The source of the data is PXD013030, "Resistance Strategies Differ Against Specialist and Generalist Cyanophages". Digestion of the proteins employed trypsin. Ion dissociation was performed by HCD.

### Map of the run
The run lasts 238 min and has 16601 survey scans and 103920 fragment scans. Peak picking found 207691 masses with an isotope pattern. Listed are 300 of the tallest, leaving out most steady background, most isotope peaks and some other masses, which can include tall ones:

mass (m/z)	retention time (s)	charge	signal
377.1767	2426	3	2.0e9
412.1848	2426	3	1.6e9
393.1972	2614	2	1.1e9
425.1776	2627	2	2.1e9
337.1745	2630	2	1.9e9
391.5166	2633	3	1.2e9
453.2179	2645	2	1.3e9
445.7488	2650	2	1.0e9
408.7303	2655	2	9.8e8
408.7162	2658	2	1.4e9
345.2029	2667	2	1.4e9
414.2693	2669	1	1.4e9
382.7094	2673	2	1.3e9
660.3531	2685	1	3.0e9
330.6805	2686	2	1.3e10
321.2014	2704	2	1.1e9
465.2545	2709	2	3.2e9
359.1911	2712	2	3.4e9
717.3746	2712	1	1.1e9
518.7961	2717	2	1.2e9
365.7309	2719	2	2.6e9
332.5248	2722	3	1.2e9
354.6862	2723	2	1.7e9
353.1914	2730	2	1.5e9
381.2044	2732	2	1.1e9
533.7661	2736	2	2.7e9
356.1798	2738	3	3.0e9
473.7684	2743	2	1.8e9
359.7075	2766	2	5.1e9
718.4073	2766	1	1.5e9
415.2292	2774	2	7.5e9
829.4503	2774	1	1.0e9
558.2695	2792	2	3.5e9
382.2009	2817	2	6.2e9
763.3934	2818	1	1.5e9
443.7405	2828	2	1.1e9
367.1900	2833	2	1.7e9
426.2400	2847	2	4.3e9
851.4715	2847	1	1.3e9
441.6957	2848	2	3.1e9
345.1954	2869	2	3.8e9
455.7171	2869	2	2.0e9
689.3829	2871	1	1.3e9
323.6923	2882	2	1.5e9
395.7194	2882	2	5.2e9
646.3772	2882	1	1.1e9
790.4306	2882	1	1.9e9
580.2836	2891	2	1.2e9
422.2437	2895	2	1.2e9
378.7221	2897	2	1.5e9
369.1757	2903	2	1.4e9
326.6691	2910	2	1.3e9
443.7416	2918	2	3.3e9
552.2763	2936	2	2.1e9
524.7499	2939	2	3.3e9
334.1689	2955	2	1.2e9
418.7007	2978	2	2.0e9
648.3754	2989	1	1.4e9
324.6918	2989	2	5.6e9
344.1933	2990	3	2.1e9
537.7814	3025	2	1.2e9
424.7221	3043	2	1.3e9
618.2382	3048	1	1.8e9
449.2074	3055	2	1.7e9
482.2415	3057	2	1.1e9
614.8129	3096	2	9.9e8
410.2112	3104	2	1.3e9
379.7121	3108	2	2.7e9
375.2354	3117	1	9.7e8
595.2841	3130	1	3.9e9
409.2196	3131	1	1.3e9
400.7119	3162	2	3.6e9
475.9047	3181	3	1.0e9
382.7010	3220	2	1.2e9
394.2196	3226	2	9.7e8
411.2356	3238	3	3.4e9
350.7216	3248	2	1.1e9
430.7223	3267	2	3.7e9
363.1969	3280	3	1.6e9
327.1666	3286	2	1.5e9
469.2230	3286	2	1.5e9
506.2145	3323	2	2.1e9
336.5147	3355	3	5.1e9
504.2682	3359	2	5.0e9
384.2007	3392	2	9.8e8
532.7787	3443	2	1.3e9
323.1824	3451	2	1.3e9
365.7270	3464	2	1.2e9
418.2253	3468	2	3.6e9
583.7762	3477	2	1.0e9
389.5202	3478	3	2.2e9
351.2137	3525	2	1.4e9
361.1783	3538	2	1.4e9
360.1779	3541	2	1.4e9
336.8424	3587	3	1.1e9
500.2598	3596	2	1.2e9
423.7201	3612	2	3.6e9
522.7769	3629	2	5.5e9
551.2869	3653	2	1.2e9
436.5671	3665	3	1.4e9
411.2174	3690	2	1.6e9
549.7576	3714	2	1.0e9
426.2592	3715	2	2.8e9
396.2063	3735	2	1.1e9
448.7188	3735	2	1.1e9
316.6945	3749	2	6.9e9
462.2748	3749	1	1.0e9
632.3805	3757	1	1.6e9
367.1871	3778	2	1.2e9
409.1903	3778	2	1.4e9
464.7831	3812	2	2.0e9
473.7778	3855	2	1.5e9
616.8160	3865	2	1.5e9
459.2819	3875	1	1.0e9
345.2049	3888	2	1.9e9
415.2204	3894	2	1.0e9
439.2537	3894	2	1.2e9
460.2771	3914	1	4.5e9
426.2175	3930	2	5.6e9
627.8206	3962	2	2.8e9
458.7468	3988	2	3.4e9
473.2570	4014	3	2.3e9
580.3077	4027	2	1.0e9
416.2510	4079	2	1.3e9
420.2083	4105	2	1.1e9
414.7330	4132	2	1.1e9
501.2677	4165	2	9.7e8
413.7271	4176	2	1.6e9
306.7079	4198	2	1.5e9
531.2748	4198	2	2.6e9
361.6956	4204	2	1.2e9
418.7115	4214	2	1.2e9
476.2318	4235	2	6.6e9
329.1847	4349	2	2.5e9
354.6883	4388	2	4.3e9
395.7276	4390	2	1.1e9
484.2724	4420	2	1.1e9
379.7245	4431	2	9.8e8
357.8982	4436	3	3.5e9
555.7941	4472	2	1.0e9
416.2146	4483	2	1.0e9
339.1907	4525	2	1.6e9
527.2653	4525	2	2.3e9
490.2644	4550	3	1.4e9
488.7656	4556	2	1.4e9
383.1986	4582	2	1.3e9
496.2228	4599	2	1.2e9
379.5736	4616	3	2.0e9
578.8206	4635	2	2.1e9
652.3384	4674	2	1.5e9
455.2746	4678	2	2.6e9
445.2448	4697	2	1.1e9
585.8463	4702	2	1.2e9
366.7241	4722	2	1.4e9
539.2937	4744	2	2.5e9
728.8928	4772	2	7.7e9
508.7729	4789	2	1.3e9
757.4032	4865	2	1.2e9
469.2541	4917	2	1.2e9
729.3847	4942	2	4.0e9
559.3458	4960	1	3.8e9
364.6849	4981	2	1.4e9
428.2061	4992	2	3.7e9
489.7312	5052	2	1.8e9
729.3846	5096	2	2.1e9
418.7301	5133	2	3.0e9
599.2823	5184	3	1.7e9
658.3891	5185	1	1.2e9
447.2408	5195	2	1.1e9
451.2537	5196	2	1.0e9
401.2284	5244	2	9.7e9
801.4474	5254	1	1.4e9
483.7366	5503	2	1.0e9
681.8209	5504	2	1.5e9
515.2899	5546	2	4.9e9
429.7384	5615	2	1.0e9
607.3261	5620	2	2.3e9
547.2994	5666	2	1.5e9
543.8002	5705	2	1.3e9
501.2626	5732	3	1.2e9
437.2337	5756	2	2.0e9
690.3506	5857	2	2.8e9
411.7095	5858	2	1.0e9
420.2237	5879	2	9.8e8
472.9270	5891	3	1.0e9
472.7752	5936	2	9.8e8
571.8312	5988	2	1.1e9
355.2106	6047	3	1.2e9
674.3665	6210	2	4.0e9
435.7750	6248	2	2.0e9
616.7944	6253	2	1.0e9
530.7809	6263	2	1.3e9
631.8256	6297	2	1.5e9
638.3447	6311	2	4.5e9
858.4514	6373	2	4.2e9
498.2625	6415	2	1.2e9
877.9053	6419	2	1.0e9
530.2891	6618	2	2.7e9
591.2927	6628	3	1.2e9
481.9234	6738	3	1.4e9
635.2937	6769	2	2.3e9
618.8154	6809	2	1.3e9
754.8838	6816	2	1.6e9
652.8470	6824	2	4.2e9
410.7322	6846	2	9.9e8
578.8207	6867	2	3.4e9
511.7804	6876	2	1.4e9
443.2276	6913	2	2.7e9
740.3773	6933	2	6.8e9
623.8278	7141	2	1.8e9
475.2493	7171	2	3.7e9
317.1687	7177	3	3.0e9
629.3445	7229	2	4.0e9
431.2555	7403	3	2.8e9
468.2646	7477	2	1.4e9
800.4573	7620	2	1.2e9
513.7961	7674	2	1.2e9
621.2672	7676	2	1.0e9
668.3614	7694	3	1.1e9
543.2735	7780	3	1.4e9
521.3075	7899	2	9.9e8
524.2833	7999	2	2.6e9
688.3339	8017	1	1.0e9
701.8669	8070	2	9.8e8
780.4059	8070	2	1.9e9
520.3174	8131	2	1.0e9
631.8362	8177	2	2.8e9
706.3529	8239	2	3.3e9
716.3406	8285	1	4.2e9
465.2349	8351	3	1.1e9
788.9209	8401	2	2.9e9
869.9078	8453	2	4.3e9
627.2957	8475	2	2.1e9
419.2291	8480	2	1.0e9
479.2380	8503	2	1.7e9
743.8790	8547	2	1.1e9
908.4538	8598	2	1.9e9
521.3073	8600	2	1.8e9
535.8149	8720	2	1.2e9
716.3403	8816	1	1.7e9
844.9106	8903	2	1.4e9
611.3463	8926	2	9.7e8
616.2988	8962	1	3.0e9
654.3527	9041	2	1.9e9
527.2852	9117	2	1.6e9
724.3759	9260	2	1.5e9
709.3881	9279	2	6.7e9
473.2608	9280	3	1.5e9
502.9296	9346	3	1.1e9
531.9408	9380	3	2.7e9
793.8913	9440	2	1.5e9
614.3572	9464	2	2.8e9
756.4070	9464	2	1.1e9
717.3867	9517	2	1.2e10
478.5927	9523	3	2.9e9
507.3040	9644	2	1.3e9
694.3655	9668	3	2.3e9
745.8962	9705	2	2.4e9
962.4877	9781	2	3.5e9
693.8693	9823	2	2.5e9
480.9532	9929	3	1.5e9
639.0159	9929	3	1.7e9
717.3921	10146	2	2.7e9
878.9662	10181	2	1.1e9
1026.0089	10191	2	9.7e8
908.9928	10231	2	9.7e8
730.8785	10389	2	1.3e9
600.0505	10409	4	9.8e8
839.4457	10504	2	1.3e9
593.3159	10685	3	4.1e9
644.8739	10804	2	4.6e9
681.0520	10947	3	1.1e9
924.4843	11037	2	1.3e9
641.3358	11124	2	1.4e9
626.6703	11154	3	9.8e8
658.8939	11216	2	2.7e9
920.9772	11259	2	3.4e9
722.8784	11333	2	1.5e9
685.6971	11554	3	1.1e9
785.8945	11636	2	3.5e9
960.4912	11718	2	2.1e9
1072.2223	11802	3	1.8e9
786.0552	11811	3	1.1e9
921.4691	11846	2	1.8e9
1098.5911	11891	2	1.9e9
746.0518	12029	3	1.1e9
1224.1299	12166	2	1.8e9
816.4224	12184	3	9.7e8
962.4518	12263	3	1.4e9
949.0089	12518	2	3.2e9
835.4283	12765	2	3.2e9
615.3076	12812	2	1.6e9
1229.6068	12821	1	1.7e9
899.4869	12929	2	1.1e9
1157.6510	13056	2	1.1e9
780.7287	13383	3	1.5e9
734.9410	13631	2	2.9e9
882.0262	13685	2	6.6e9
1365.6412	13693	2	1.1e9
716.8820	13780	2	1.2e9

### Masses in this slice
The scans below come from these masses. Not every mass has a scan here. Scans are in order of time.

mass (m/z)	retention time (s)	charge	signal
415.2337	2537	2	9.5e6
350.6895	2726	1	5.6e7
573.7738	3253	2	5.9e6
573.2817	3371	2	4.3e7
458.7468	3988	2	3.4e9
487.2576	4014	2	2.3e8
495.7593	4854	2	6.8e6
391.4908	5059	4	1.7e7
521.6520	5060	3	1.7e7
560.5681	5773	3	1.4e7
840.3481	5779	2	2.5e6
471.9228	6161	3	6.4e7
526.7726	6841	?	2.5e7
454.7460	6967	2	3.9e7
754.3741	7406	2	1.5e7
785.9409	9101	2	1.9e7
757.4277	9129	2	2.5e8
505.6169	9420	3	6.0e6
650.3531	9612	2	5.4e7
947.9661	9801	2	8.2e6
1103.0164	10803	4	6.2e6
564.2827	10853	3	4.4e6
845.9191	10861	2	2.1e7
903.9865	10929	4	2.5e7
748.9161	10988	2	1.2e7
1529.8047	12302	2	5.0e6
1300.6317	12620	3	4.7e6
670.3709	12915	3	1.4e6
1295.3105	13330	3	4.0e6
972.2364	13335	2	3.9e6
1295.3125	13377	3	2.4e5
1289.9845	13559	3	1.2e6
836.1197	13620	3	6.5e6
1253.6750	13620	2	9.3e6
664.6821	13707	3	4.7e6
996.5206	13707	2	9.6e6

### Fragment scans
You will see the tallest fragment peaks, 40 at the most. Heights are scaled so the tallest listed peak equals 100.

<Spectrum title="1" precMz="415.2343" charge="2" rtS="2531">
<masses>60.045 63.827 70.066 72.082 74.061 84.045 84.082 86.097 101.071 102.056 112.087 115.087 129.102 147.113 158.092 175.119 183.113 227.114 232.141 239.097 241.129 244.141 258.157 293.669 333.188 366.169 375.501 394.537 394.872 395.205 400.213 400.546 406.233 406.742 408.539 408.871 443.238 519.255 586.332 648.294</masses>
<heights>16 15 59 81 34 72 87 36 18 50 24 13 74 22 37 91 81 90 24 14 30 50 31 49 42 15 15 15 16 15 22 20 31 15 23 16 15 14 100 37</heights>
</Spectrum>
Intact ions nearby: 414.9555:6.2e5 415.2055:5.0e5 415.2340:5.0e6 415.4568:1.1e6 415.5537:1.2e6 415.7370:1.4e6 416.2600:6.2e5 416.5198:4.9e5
Assigned peaks:
y1 175.119
y6 586.332
y6 2+ 293.669
b2 244.141
y1-NH3 158.092
b2-NH3 227.114
a1 60.045
precursor-H2O 2+ 406.233
immonium P 70.066
immonium V 72.082
immonium R-NH3 112.087
Candidates:
* SRPVAGSR 80%

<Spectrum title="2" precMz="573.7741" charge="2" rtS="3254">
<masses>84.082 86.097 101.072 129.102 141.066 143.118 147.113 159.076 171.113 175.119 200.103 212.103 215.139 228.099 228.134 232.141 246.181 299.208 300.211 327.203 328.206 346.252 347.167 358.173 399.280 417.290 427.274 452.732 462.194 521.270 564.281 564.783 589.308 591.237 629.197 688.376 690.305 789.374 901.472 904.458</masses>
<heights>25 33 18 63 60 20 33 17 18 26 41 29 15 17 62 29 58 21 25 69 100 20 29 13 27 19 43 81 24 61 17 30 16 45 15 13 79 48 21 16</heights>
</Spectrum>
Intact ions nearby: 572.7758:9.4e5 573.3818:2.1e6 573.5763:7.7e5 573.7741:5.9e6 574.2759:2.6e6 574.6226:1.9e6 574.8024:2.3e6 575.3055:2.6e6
Assigned peaks:
y1 175.119
y2 232.141
y3 347.167
y4 462.194
y5 591.237
y6 690.305
y7 789.374
b2 159.076
b4 358.173
b2-H2O 141.066
b3-H2O 212.103
int. QVV 327.203
immonium Q 101.072
Candidates:
* GTAQVVEN[+0.9840]DGR 99%

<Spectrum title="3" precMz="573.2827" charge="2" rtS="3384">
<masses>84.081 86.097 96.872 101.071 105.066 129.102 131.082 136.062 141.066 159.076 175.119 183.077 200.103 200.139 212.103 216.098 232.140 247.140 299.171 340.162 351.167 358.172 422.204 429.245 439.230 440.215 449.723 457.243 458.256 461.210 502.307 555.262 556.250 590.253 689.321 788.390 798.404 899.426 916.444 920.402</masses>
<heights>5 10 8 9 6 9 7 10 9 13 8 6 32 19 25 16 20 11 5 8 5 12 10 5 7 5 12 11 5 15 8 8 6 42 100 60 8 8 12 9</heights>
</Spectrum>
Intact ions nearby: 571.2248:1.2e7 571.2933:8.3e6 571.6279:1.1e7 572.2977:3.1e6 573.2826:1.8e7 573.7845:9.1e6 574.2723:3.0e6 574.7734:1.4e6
Relative to scan 2, the neutral mass is about 0.98 Da lighter. Shared peaks include that scan's b2, b4, y1 and y2. Moved by the same mass: scan 2's y4 to 461.210, y5 to 590.253, y6 to 689.321, y7 to 788.390.
Assigned peaks:
y1 175.119
y2 232.140
y4 461.210
y5 590.253
y6 689.321
y7 788.390
y8 916.444
b2 159.076
b4 358.172
b5 457.243
y8-NH3 899.426
y8-H2O 2+ 449.723
b2-H2O 141.066
b3-H2O 212.103
b4-H2O 340.162
b5-H2O 439.230
b5-NH3 440.215
a2 131.082
a5 429.245
int. AQ 200.103
int. AQV 299.171
immonium Q 101.071
Candidates:
* GTAQVVENDGR 99%

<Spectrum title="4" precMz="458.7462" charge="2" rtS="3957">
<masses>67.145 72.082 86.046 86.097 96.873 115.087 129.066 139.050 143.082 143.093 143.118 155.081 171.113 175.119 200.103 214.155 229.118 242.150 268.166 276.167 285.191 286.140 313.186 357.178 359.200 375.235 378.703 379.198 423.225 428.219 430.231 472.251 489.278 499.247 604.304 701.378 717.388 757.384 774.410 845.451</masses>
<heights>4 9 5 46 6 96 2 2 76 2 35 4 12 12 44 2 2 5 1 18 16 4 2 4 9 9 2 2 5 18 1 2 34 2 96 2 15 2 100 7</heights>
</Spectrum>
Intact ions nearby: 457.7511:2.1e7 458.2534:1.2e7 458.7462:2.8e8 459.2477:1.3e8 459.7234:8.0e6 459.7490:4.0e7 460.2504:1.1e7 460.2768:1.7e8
Assigned peaks:
y1 175.119
y6 717.388
y6 2+ 359.200
y7 774.410
y8 845.451
y8 2+ 423.225
b2 143.082
b3 200.103
y7-NH3 757.384
y7-H2O 2+ 378.703
y7-NH3 2+ 379.198
a2 115.087
int. AG 129.066
immonium V 72.082
Candidates:
* AAGDEAKVR 40%

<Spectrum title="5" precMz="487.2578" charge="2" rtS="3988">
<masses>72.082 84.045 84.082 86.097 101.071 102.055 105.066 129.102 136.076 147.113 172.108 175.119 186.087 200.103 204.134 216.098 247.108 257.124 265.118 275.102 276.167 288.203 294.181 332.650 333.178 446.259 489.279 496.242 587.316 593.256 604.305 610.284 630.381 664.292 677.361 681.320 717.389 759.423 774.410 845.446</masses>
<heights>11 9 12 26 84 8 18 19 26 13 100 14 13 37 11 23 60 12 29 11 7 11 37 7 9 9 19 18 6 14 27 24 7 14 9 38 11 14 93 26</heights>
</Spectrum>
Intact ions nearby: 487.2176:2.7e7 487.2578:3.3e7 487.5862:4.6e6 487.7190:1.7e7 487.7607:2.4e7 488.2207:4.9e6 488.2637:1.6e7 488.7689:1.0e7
Assigned peaks:
y1 175.119
y6 717.389
y7 774.410
y8 845.446
b2 200.103
b3 257.124
a1 101.071
a2 172.108
immonium V 72.082
immonium E-H2O 84.045
immonium K-NH3 84.082
immonium E 102.055
Candidates:
* [+57.0215]-AAGDEAKVR 70%

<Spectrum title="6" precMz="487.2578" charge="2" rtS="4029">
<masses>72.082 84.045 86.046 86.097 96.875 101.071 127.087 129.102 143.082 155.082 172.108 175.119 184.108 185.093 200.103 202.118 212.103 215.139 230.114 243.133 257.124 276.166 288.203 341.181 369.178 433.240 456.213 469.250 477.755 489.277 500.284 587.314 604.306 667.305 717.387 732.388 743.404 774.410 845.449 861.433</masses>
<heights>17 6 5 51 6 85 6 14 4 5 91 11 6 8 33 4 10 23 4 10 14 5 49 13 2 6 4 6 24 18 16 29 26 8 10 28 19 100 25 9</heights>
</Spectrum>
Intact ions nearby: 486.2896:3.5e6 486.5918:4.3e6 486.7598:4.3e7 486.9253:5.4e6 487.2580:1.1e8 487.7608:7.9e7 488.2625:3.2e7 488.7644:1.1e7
Assigned peaks:
y1 175.119
y6 717.387
y7 774.410
y8 845.449
b2 200.103
b3 257.124
a1 101.071
a2 172.108
immonium V 72.082
immonium E-H2O 84.045
Candidates:
* [+57.0215]-AAGDEAKVR 75%

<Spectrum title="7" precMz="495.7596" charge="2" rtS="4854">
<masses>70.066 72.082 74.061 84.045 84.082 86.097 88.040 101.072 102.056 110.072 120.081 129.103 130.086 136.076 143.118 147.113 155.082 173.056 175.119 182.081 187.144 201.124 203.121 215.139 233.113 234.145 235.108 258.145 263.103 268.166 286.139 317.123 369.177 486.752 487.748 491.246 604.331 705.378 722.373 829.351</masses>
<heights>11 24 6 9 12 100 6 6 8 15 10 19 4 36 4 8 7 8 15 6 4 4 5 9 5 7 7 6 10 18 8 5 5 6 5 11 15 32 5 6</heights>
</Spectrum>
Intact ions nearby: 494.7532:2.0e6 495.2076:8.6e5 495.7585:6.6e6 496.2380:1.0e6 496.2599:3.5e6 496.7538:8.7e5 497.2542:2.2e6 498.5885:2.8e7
Assigned peaks:
y1 147.113
y2 234.145
y4 491.246
y5 604.331
y6 705.378
b2 173.056
b3 286.139
y1-H2O 129.103
y1-NH3 130.086
b4-H2O 369.177
a1 88.040
a3 258.145
precursor-H2O 2+ 486.752
int. LT-CO 187.144
int. LT 215.139
immonium T 74.061
immonium E-H2O 84.045
immonium K-NH3 84.082
immonium L/I 86.097
immonium Q 101.072
immonium E 102.056
Candidates:
* DGLTLEQSK 99%

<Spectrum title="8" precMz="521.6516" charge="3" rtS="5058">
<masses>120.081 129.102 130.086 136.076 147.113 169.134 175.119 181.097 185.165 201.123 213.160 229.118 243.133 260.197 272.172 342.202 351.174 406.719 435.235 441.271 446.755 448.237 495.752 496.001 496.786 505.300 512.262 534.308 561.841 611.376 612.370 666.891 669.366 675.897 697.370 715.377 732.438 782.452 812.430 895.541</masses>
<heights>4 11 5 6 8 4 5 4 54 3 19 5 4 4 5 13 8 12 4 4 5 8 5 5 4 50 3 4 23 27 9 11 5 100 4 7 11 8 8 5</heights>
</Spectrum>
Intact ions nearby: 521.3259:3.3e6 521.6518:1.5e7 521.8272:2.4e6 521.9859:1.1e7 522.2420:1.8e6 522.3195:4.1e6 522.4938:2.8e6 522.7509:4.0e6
Assigned peaks:
y1 175.119
y2 272.172
y9 2+ 505.300
y10 2+ 561.841
y11 2+ 611.376
y12 2+ 675.897
y13 2+ 732.438
b2 213.160
b3 342.202
b4 441.271
y9-NH3 2+ 496.786
y12-H2O 2+ 666.891
a2 185.165
int. EV-CO 201.123
int. EV 229.118
int. IE 243.133
Candidates:
* VIEVLPATKPSRPR 99%

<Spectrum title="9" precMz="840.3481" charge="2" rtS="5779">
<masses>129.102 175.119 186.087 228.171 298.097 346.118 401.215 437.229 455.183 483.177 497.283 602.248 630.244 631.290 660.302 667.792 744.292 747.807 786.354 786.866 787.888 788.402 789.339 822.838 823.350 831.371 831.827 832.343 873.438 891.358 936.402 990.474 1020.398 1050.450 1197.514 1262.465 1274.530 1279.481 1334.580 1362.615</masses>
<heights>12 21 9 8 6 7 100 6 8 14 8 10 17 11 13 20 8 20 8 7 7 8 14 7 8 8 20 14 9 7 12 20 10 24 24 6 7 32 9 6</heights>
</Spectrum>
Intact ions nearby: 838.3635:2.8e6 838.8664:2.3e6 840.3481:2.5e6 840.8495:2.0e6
Assigned peaks:
y1 175.119
y3 401.215
y6 660.302
y7 789.339
y8 936.402
y9 1050.450
y10 1197.514
y11 1334.580
y11 2+ 667.792
y12 2+ 747.807
b2 186.087
b3 346.118
b4 483.177
b5 630.244
b6 744.292
b7 891.358
b8 1020.398
b11 1279.481
b11-NH3 1262.465
a4 455.183
a5 602.248
precursor-NH3 2+ 831.827
int. C[+57.0215]H 298.097
Candidates:
* GQC[+57.0215]HFNFEGSDPER 99%

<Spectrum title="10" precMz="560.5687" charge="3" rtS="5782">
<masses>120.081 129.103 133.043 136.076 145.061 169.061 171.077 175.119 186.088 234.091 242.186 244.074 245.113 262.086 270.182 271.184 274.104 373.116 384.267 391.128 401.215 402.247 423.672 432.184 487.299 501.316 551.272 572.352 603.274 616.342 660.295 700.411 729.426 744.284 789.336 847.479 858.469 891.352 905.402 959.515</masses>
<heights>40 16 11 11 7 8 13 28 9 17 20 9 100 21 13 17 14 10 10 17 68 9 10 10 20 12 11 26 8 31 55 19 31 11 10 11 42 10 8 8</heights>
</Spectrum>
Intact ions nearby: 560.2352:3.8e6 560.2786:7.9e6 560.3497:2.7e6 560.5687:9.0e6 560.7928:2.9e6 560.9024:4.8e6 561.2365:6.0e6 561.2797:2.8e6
The same neutral mass as scan 9, in a different charge state and at about the same time. Shared peaks include that scan's b2, b6, b7, y1, y3, y6 and y7.
Assigned peaks:
y1 175.119
y3 401.215
y5 603.274
y6 660.295
y7 789.336
b2 186.088
b6 744.284
b7 891.352
b2-NH3 169.061
int. EGS 274.104
immonium F 120.081
immonium C(cam) 133.043
Candidates:
* GQC[+57.0215]HFNFEGSDPER 99%
Likely also present: C[+57.0215]TELEAQLR, charge 2, m/z 560.28; its peaks: b2 262.086, b3 391.128, y4 487.299, y5 616.342, y6 729.426, y7 858.469, y8 959.515

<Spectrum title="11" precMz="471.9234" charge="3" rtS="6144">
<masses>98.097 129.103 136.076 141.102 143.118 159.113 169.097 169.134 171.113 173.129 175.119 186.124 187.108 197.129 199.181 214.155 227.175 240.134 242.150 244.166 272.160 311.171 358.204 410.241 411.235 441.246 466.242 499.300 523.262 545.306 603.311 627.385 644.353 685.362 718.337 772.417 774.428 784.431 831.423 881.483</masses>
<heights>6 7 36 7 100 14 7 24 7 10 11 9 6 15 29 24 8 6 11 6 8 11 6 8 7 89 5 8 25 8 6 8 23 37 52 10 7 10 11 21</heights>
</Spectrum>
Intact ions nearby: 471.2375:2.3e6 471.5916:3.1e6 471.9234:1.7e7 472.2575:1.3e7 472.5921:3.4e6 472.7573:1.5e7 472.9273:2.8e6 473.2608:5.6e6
Assigned peaks: none made
Candidates: no reliable match

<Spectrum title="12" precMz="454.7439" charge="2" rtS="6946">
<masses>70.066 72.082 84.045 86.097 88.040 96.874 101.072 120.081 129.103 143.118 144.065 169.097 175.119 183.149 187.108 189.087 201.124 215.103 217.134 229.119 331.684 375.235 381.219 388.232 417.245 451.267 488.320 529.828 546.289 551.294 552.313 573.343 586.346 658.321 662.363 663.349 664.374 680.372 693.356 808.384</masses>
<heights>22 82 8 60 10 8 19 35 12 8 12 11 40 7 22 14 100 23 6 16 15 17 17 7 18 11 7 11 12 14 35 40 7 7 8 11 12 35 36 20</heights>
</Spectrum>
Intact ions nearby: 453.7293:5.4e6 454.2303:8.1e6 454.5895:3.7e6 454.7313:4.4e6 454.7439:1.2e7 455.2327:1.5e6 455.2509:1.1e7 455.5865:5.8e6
Assigned peaks:
y1 175.119
y3 451.267
y4 552.313
y5 680.372
b2 229.119
y5-H2O 662.363
y5-NH3 663.349
y5-H2O 2+ 331.684
a1 88.040
a2 201.124
immonium Q-NH3 84.045
immonium L/I 86.097
immonium Q 101.072
Candidates:
* DLQTYIR 90%

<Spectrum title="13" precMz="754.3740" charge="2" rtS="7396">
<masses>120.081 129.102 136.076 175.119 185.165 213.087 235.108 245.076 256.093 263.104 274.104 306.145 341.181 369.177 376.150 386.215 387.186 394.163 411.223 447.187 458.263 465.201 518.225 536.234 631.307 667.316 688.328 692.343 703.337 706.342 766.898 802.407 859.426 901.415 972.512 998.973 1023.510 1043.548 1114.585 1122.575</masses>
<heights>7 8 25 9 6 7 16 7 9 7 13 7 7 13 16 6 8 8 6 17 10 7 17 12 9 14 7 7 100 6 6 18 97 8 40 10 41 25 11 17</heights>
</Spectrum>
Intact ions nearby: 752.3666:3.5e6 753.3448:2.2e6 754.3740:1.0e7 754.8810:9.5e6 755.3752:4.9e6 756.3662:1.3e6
Assigned peaks: none made
Candidates: unidentified

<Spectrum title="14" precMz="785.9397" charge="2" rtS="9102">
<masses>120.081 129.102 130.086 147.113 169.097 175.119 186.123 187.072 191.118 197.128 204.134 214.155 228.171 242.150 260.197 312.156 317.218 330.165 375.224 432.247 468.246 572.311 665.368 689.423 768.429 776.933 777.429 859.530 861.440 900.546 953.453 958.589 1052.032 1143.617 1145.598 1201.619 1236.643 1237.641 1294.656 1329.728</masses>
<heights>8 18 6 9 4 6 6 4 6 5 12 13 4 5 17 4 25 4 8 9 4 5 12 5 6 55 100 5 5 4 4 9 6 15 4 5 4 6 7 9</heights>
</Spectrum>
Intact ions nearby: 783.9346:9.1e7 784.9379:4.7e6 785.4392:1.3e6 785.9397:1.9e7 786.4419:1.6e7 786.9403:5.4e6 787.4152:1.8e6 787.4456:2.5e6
Assigned peaks:
y1 147.113
y2 260.197
y3 375.224
y8 900.546
y11 1329.728
y11 2+ 665.368
b2 242.150
y1-H2O 129.102
y1-NH3 130.086
b4-NH3 468.246
b8-NH3 953.453
b11-NH3 1294.656
a2 214.155
precursor-H2O 2+ 776.933
precursor-NH3 2+ 777.429
Candidates:
* QIKDE[+57.0215]GIELIDLK 45%
* QIKDEGIE[+57.0215]LIDLK 20%

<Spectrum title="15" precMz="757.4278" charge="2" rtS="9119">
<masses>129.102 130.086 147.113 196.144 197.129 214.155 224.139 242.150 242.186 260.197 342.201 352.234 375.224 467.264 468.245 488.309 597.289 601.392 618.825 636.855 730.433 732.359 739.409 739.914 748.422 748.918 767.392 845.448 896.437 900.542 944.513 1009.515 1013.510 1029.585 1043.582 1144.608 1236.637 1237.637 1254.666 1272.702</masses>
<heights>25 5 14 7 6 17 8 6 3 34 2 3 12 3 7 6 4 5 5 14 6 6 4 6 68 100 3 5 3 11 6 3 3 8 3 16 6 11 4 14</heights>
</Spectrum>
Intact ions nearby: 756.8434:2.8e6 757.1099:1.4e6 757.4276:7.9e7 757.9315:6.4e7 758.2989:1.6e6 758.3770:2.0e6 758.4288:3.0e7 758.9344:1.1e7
Assigned peaks:
y1 147.113
y2 260.197
y3 375.224
y4 488.309
y5 601.392
y6 730.433
y8 900.542
y9 1029.585
y10 1144.608
y11 1272.702
y11 2+ 636.855
b2 242.150
b11 1254.666
y1-H2O 129.102
y1-NH3 130.086
y2-H2O 242.186
b2-H2O 224.139
b3-H2O 352.234
b4-H2O 467.264
b4-NH3 468.245
b5-NH3 597.289
b7-NH3 767.392
b8-NH3 896.437
b9-NH3 1009.515
b11-H2O 1236.637
b11-NH3 1237.637
b11-H2O 2+ 618.825
a2 214.155
precursor-H2O 2+ 748.422
precursor-NH3 2+ 748.918
int. LID 342.201
Candidates:
* QIKDEGIELIDLK 99%
Likely also present: GALTEVVIGDGNTLR, charge 2, m/z 757.91; its peaks: y7 732.359, y8 845.448, y9 944.513, y10 1043.582

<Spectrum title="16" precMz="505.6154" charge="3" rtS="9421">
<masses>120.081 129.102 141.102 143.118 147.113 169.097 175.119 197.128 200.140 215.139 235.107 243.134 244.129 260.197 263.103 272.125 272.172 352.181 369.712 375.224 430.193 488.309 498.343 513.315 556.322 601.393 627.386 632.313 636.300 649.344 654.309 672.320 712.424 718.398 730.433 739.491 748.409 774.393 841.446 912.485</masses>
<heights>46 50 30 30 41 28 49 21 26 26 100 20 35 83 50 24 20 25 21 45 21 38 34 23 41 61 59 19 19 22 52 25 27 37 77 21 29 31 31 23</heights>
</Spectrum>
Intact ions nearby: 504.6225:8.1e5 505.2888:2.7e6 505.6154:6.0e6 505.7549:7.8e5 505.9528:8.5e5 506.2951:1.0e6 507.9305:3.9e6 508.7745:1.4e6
Against scan 15, the neutral mass is about 0.98 Da heavier. Shared peaks include scan 15's y1, y2, y3, y4, y5 and y6. Shifted by that mass: scan 15's b2 to 243.134.
Assigned peaks:
y1 147.113
y2 260.197
y3 375.224
y4 488.309
y5 601.393
y6 730.433
b2 243.134
b6 672.320
y1-H2O 129.102
y6-H2O 712.424
b6-H2O 654.309
a2 215.139
int. KDEG 430.193
Candidates:
* Q[+0.9840]IKDEGIELIDLK 95%

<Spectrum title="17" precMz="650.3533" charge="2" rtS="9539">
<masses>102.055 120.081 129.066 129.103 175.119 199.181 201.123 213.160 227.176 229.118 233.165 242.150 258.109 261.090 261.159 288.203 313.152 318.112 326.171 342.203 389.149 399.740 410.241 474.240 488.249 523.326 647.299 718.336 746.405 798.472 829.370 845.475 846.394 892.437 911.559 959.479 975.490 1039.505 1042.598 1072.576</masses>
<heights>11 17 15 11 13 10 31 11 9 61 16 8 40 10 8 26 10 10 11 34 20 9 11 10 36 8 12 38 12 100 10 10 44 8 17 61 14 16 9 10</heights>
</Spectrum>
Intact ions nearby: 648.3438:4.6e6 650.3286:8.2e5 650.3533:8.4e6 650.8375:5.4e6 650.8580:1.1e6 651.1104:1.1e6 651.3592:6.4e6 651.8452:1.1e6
Assigned peaks:
y7 798.472
y7 2+ 399.740
y8 911.559
y9 1042.598
b2 129.066
b3 258.109
b4 389.149
y1-H2O 129.103
int. GEM 318.112
int. LPQA 410.241
int. PQALL 523.326
immonium E 102.055
Candidates:
* AGEMLPQALLEK 90%
Likely also present: DLILQADEDLR, charge 2, m/z 650.84; its peaks: y1 175.119, b2 229.118, y2 288.203, b3 342.203, y5 647.299, y6 718.336, y7 846.394, y8 959.479

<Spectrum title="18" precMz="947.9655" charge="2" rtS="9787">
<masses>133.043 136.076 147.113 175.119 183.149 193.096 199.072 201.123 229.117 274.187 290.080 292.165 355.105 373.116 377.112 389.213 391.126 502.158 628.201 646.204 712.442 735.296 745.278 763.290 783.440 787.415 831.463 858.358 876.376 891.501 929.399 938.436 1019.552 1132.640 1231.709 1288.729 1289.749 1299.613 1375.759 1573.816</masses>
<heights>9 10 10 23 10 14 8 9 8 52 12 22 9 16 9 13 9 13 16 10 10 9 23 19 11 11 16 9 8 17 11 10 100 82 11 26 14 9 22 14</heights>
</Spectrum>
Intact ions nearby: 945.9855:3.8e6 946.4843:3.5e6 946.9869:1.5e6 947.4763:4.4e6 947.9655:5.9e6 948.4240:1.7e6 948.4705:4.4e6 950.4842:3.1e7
Assigned peaks:
y1 175.119
y2 274.187
y3 389.213
y7 891.501
y9 1019.552
y10 1132.640
y11 1231.709
y12 1288.729
y13 1375.759
b3 391.126
b7 763.290
b8 876.376
b3-H2O 373.116
b4-H2O 502.158
b6-H2O 646.204
b7-H2O 745.278
b8-H2O 858.358
b9-H2O 929.399
a7 735.296
int. ID-CO 201.123
int. ID 229.117
int. C[+57.0215]E 290.080
int. C[+57.0215]ES 377.112
immonium C(cam) 133.043
immonium Y 136.076
Candidates:
* ETC[+57.0215]ESGVIAGYP[+15.9949]LIDVR 55%

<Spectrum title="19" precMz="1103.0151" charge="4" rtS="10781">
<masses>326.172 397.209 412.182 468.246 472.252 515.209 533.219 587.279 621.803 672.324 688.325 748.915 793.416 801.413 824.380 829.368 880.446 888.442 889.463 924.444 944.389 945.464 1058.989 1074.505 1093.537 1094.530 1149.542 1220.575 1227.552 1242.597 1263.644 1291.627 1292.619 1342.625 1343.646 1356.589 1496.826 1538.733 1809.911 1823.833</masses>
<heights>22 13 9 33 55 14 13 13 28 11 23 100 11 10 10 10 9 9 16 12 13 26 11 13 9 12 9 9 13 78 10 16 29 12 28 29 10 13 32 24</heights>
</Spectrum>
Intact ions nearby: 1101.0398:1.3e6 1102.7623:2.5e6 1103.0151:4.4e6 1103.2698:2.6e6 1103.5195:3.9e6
Assigned peaks: none made
Candidates: unknown

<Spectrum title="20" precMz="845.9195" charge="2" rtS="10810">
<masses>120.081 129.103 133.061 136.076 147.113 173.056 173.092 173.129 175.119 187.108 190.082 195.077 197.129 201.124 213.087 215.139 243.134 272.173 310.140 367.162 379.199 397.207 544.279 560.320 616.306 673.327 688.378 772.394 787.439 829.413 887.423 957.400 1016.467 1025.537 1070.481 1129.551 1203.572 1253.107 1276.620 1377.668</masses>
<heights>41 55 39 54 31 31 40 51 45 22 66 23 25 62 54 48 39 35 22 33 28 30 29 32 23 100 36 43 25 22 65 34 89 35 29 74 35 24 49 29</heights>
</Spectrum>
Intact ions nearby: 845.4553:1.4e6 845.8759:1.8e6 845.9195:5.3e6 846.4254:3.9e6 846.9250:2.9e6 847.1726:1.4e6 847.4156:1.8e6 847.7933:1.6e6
Assigned peaks:
y1 175.119
y2 272.173
y5 616.306
y6 673.327
y7 772.394
y8 887.423
y9 1016.467
y10 1129.551
y11 1276.620
y12 1377.668
b2 243.134
b4-H2O 397.207
b5-H2O 544.279
a2 215.139
int. AT 173.092
immonium F 120.081
Candidates:
* ELATFLEDVGSEQPR 99%

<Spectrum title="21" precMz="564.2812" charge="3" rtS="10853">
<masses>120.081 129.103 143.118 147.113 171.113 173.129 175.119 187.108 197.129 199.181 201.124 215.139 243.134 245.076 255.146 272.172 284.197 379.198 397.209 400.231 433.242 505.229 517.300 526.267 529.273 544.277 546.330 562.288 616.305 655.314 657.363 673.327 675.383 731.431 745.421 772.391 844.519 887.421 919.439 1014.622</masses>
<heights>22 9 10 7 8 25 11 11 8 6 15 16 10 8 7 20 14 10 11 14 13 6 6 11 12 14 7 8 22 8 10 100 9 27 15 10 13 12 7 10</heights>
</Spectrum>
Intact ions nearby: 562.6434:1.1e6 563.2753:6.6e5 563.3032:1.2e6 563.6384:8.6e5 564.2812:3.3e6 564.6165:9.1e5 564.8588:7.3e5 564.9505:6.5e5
The same neutral mass as scan 20, at another charge. The peaks in common include scan 20's b2, y1, y2, y5, y6, y7 and y8.
Assigned peaks:
y1 175.119
y2 272.172
y3 400.231
y4 529.273
y5 616.305
y6 673.327
y7 772.391
y8 887.421
b2 243.134
b5 562.288
b8 919.439
y2-NH3 255.146
y6-H2O 655.314
b4-H2O 397.209
b5-H2O 544.277
b6-H2O 657.363
a2 215.139
int. ED 245.076
int. LATF 433.242
int. FLED 505.229
immonium F 120.081
Candidates:
* ELATFLEDVGSEQPR 99%

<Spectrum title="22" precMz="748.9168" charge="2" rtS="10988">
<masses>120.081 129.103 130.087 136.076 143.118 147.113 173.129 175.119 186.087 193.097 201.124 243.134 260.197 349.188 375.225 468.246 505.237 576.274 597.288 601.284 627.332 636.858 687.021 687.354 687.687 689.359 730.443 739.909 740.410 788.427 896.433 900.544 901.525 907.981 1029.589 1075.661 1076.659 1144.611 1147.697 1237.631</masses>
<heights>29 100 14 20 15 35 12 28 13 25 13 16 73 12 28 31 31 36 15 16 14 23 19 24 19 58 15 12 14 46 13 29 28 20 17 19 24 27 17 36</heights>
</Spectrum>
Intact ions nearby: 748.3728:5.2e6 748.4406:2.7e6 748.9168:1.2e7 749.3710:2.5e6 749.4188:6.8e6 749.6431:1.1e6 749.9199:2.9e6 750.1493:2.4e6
Relative to scan 15, the neutral mass is about 17.02 Da lighter. Recurring here: scan 15's y1, y2, y3, y6, y8, y9, y10 and y11 2+. Moved by the same mass: that scan's b11 to 1237.631.
Assigned peaks:
y1 147.113
y2 260.197
y3 375.225
y6 730.443
y8 900.544
y9 1029.589
y10 1144.611
y11 2+ 636.858
b4 468.246
b5 597.288
b8 896.433
b11 1237.631
y1-H2O 129.103
y1-NH3 130.087
precursor-H2O 2+ 739.909
precursor-H2O 2+ M+1 740.410
Candidates:
* [-17.0265]-QIKDEGIELIDLK 99%
Likely also present: AVC[+57.0215]QAAEQANADLLVIASQDR, charge 3, m/z 748.37; its peaks: y1 175.119, y4 505.237, y5 576.274, y6 689.359, y7 788.427

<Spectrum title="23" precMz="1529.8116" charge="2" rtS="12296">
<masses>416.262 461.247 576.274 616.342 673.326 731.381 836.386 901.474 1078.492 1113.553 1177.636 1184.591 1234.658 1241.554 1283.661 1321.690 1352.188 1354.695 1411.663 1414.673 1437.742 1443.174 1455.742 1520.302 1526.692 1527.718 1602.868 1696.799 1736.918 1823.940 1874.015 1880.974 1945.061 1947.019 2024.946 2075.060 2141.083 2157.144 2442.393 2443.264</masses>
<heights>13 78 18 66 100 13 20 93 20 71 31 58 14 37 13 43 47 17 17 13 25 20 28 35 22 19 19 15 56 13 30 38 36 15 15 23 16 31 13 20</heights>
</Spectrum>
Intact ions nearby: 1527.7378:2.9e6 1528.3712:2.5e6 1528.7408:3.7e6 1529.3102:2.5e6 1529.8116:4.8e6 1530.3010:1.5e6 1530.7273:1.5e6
Assigned peaks:
y3 416.262
y5 616.342
y8 901.474
y10 1113.553
y11 1184.591
y12 1283.661
y13 1354.695
y14 1455.742
y17 1736.918
y18 1823.940
y19 1880.974
y21 2075.060
y27 2+ 1352.188
b12 1177.636
b13 1234.658
b14 1321.690
b17 1602.868
b20 1874.015
b21 1945.061
b23 2157.144
y14-H2O 1437.742
precursor-H2O 2+ 1520.302
Candidates:
* AIGLPLFAAEGHGSPAITAVAPDGIDAEQLR selected as M+1 90%

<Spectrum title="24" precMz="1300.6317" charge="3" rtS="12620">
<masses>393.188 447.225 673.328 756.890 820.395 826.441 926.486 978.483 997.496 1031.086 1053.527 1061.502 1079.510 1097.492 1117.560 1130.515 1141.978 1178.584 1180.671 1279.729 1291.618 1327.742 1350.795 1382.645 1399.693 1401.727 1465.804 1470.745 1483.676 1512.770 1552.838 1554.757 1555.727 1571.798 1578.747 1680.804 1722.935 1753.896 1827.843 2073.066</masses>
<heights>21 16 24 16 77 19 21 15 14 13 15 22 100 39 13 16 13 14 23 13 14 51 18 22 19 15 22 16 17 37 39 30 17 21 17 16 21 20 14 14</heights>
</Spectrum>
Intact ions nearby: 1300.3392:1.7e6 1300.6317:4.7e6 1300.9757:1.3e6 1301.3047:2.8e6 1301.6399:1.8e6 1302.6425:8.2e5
Assigned peaks:
y10 1079.510
y11 1178.584
y13 1382.645
y14 1483.676
y18 1827.843
b9 926.486
b10 997.496
b14 1399.693
b15 1512.770
b15 2+ 756.890
b21 2073.066
y7-H2O 820.395
y10-H2O 1061.502
y26-H2O 2+ 1291.618
y34-H2O 2+ 1680.804
b20-H2O 2+ 978.483
Candidates:
* HLSLAEGFAASDTVLSSSSLVSSVATGM[+15.9949]VPSGW[+15.9949]SATTTR 30%

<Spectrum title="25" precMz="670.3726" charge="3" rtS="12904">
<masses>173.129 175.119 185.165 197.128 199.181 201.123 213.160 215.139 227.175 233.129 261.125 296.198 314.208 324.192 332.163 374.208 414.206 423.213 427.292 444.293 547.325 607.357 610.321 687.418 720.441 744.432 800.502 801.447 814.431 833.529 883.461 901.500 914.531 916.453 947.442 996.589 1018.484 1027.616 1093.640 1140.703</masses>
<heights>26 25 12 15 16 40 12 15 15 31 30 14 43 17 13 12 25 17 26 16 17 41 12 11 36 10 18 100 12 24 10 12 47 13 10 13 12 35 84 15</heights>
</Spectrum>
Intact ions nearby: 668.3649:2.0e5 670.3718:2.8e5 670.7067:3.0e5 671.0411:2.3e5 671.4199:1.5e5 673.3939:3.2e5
Assigned peaks:
y1 175.119
y4 444.293
y5 607.357
y6 720.441
y7 833.529
y8 996.589
y9 1093.640
y9 2+ 547.325
b2 261.125
b3 332.163
b9 916.453
b2-CH4SO 197.128
a2 233.129
int. PYL 374.208
Candidates:
* M[+15.9949]LALQGNTAPYLLYAVVR 90%
Likely also present: SIILLGEVIVER, charge 2, m/z 670.91; its peaks: b2 201.123, b3 314.208, b4 427.292, y7 801.447, y8 914.531, y9 1027.616, y10 1140.703

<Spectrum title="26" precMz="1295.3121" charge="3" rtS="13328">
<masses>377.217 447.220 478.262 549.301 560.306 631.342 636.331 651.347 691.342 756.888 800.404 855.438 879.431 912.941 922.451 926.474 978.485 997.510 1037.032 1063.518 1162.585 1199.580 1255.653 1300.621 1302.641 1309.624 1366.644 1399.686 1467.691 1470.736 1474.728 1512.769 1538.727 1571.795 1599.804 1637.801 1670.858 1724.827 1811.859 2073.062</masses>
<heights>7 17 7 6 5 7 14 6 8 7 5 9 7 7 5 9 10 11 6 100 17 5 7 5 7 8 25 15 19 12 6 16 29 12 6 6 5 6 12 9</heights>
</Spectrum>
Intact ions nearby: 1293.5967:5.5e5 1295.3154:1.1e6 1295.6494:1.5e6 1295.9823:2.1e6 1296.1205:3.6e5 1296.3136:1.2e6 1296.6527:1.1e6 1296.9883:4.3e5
Assigned peaks:
y3 377.217
y4 478.262
y5 549.301
y6 636.331
y8 879.431
y10 1063.518
y11 1162.585
y12 1309.624
y13 1366.644
y14 1467.691
y15 1538.727
y16 1637.801
y17 1724.827
y18 1811.859
b6 651.347
b8 855.438
b9 926.474
b10 997.510
b12 1199.580
b13 1300.621
b14 1399.686
b15 1512.769
b15 2+ 756.888
b16 1599.804
b16 2+ 800.404
b21 2073.062
b21 2+ 1037.032
y13-CH4SO 1302.641
y15-CH4SO 1474.728
b14-H2O 2+ 691.342
b20-H2O 2+ 978.485
Candidates:
* HLSLAEGFAASDTVLSSSSLVSSVATGM[+15.9949]VPSGWSATTTR 99%

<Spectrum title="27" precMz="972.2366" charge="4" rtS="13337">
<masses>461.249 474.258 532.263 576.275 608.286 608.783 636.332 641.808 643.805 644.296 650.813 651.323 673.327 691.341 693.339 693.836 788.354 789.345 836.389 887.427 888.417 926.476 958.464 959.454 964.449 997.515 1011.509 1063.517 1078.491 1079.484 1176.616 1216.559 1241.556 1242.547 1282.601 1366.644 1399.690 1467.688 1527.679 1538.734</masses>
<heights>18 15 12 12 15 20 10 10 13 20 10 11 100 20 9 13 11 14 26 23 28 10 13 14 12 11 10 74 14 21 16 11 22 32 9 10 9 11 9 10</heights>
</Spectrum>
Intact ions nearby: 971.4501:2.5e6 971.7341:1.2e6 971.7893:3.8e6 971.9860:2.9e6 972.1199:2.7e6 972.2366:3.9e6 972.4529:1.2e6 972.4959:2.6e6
Assigned peaks:
y6 636.332
y10 1063.517
y10 2+ 532.263
y13 1366.644
y14 1467.688
y15 1538.734
b9 926.476
b10 997.515
b13 2+ 650.813
b14 1399.690
b13-H2O 1282.601
b13-H2O 2+ 641.808
b14-H2O 2+ 691.341
Candidates:
* HLSLAEGFAASDTVLSSSSLVSSVATGM[+15.9949]VPSGWSATTTR selected as M+2 90%

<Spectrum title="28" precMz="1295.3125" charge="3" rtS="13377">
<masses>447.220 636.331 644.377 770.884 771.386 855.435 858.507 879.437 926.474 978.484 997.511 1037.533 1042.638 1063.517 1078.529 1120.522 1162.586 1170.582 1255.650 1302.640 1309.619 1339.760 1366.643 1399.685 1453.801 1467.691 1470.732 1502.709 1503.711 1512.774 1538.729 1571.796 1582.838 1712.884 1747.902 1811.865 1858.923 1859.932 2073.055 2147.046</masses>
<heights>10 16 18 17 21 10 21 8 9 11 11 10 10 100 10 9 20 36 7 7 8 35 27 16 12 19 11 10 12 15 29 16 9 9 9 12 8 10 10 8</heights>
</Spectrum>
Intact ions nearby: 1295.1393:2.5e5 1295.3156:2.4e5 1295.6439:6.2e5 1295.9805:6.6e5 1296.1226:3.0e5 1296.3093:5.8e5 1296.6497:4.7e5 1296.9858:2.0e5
The same precursor as scan 26. The peaks in common include that scan's y8, y10, y11, y12, y13, y14, y15 and y18.
Assigned peaks:
y6 636.331
y8 879.437
y10 1063.517
y11 1162.586
y12 1309.619
y13 1366.643
y14 1467.691
y15 1538.729
y18 1811.865
b8 855.435
b9 926.474
b10 997.511
b14 1399.685
b15 1512.774
b21 2073.055
y13-CH4SO 1302.640
b20-H2O 2+ 978.484
Candidates:
* HLSLAEGFAASDTVLSSSSLVSSVATGM[+15.9949]VPSGWSATTTR 90%

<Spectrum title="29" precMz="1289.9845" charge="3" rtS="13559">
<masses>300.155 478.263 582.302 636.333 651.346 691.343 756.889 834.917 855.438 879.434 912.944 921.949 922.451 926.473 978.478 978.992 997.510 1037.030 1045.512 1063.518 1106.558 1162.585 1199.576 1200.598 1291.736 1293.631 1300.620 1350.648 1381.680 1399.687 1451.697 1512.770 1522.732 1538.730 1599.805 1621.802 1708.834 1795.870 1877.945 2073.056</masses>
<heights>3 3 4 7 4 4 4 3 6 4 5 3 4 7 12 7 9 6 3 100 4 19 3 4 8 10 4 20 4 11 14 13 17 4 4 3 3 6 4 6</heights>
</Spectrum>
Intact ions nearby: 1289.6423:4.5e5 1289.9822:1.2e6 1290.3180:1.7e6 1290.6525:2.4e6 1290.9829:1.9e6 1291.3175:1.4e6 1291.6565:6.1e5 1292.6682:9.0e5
Against scan 26, the neutral mass is about 15.98 Da lighter. Recurring here: scan 26's b16, b21, b21 2+, y4, y6, y8, y10 and y11. Moved by the same mass: scan 26's y12 to 1293.631, y13 to 1350.648, y14 to 1451.697, y15 to 1522.732, y16 to 1621.802.
Assigned peaks:
y4 478.263
y6 636.333
y8 879.434
y10 1063.518
y11 1162.585
y12 1293.631
y13 1350.648
y14 1451.697
y15 1522.732
y16 1621.802
y17 1708.834
y18 1795.870
b6 651.346
b8 855.438
b9 926.473
b10 997.510
b12 1199.576
b13 1300.620
b14 1399.687
b15 1512.770
b15 2+ 756.889
b16 1599.805
b21 2073.056
b21 2+ 1037.030
y10-H2O 1045.512
b14-H2O 1381.680
b14-H2O 2+ 691.343
b17-H2O 2+ 834.917
b19-H2O 2+ 921.949
b19-H2O 2+ M+1 922.451
Candidates:
* HLSLAEGFAASDTVLSSSSLVSSVATGMVPSGWSATTTR 90%

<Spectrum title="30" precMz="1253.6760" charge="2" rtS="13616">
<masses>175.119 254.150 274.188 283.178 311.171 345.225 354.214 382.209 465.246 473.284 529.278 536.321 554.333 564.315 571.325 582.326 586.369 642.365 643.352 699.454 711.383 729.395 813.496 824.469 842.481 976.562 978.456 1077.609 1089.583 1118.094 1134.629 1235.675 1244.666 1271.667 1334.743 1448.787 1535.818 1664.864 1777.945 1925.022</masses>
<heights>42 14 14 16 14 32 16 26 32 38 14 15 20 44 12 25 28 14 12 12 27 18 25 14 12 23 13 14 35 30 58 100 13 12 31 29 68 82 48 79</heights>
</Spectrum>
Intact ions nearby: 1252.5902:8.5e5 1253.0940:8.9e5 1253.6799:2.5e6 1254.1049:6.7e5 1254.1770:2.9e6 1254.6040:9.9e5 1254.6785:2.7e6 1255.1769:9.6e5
Assigned peaks:
y1 175.119
y2 274.188
y3 345.225
y4 473.284
y5 586.369
y6 699.454
y7 813.496
y8 976.562
y9 1077.609
y10 1134.629
y11 1235.675
y12 1334.743
y13 1448.787
y14 1535.818
y15 1664.864
y16 1777.945
y17 1925.022
y20 2+ 1089.583
y21 2+ 1118.094
b7 582.326
b8 729.395
b9 842.481
b13 1271.667
b3-H2O 254.150
b4-H2O 311.171
b6-H2O 465.246
b7-H2O 564.315
b8-H2O 711.383
b9-H2O 824.469
a7 554.333
precursor-H2O 2+ 1244.666
Candidates:
* SIAGPGVFIESNVTGTYNLLQAVR 99%

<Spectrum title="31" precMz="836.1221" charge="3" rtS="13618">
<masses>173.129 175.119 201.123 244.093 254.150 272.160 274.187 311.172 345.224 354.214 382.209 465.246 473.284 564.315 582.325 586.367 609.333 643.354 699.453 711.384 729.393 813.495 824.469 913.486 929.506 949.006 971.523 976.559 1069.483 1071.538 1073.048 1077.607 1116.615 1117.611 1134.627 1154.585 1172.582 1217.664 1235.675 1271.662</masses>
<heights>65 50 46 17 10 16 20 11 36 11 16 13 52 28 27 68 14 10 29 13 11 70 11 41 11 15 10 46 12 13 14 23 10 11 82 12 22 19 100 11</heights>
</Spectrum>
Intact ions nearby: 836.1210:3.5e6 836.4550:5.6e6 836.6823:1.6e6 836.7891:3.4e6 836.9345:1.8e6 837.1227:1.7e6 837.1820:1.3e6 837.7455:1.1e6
The same neutral mass as scan 30, at another charge and at about the same time. The peaks in common include scan 30's y4, y5, y6, y7, y8, y9, y10 and y11.
Assigned peaks:
y1 175.119
y2 274.187
y3 345.224
y4 473.284
y5 586.367
y6 699.453
y7 813.495
y8 976.559
y9 1077.607
y10 1134.627
y11 1235.675
b2 201.123
b3 272.160
b7 582.325
b8 729.393
b10 971.523
b13 1271.662
y10-H2O 1116.615
y11-H2O 1217.664
y11-H2O 2+ 609.333
b3-H2O 254.150
b4-H2O 311.172
b6-H2O 465.246
b7-H2O 564.315
b8-H2O 711.384
b9-H2O 824.469
b12-H2O 1154.585
a2 173.129
y10-H2O M+1 1117.611
Candidates:
* SIAGPGVFIESNVTGTYNLLQAVR 90%

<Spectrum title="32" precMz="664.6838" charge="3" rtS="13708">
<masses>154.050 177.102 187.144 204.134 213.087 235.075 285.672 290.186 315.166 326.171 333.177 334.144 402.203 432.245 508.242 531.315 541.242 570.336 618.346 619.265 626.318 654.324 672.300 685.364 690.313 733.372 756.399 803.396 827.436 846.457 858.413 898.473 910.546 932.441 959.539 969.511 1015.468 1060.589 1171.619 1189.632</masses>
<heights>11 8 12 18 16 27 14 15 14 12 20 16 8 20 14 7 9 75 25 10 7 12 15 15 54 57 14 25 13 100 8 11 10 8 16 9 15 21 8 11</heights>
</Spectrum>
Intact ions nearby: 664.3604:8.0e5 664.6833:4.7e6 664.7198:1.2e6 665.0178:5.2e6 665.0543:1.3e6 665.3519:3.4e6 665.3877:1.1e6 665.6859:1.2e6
Assigned peaks:
y2 204.134
y3 333.177
y4 432.245
y5 531.315
y6 618.346
y7 733.372
y8 846.457
y9 959.539
y10 1060.589
y11 1189.632
b2 235.075
b3 334.144
b7 690.313
b8 803.396
b9 932.441
y3-H2O 315.166
y11-H2O 1171.619
b7-CH4SO 626.318
b7-H2O 672.300
b10-H2O 1015.468
Candidates:
* SM[+15.9949]VVDAAIETIIDSVVEGK 90%

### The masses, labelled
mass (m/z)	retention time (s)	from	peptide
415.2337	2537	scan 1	SRPVAGSR (uncertain)
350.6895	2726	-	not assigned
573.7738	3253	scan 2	GTAQVVEN[+0.9840]DGR
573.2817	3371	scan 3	GTAQVVENDGR
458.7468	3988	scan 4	AAGDEAKVR (only a guess)
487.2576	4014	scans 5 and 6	[+57.0215]-AAGDEAKVR (uncertain)
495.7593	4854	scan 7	DGLTLEQSK
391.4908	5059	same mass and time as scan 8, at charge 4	VIEVLPATKPSRPR
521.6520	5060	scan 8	VIEVLPATKPSRPR
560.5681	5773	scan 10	GQC[+57.0215]HFNFEGSDPER
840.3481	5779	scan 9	GQC[+57.0215]HFNFEGSDPER
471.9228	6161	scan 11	not assigned
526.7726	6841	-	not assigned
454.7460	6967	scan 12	DLQTYIR
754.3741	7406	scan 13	not assigned
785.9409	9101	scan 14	QIKDE[+57.0215]GIELIDLK (only a guess)
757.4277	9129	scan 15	QIKDEGIELIDLK
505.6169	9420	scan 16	Q[+0.9840]IKDEGIELIDLK
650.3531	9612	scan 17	AGEMLPQALLEK
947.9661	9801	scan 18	ETC[+57.0215]ESGVIAGYP[+15.9949]LIDVR (uncertain)
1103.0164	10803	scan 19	not assigned
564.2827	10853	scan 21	ELATFLEDVGSEQPR
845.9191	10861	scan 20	ELATFLEDVGSEQPR
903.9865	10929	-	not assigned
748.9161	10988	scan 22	[-17.0265]-QIKDEGIELIDLK
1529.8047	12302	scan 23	AIGLPLFAAEGHGSPAITAVAPDGIDAEQLR selected as M+1
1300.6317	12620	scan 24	HLSLAEGFAASDTVLSSSSLVSSVATGM[+15.9949]VPSGW[+15.9949]SATTTR (only a guess)
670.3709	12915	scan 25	M[+15.9949]LALQGNTAPYLLYAVVR
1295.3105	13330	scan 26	HLSLAEGFAASDTVLSSSSLVSSVATGM[+15.9949]VPSGWSATTTR
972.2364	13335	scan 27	HLSLAEGFAASDTVLSSSSLVSSVATGM[+15.9949]VPSGWSATTTR selected as M+2
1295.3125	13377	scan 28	HLSLAEGFAASDTVLSSSSLVSSVATGM[+15.9949]VPSGWSATTTR
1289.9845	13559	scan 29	HLSLAEGFAASDTVLSSSSLVSSVATGMVPSGWSATTTR
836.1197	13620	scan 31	SIAGPGVFIESNVTGTYNLLQAVR
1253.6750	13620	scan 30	SIAGPGVFIESNVTGTYNLLQAVR
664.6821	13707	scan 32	SM[+15.9949]VVDAAIETIIDSVVEGK
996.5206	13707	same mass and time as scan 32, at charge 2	SM[+15.9949]VVDAAIETIIDSVVEGK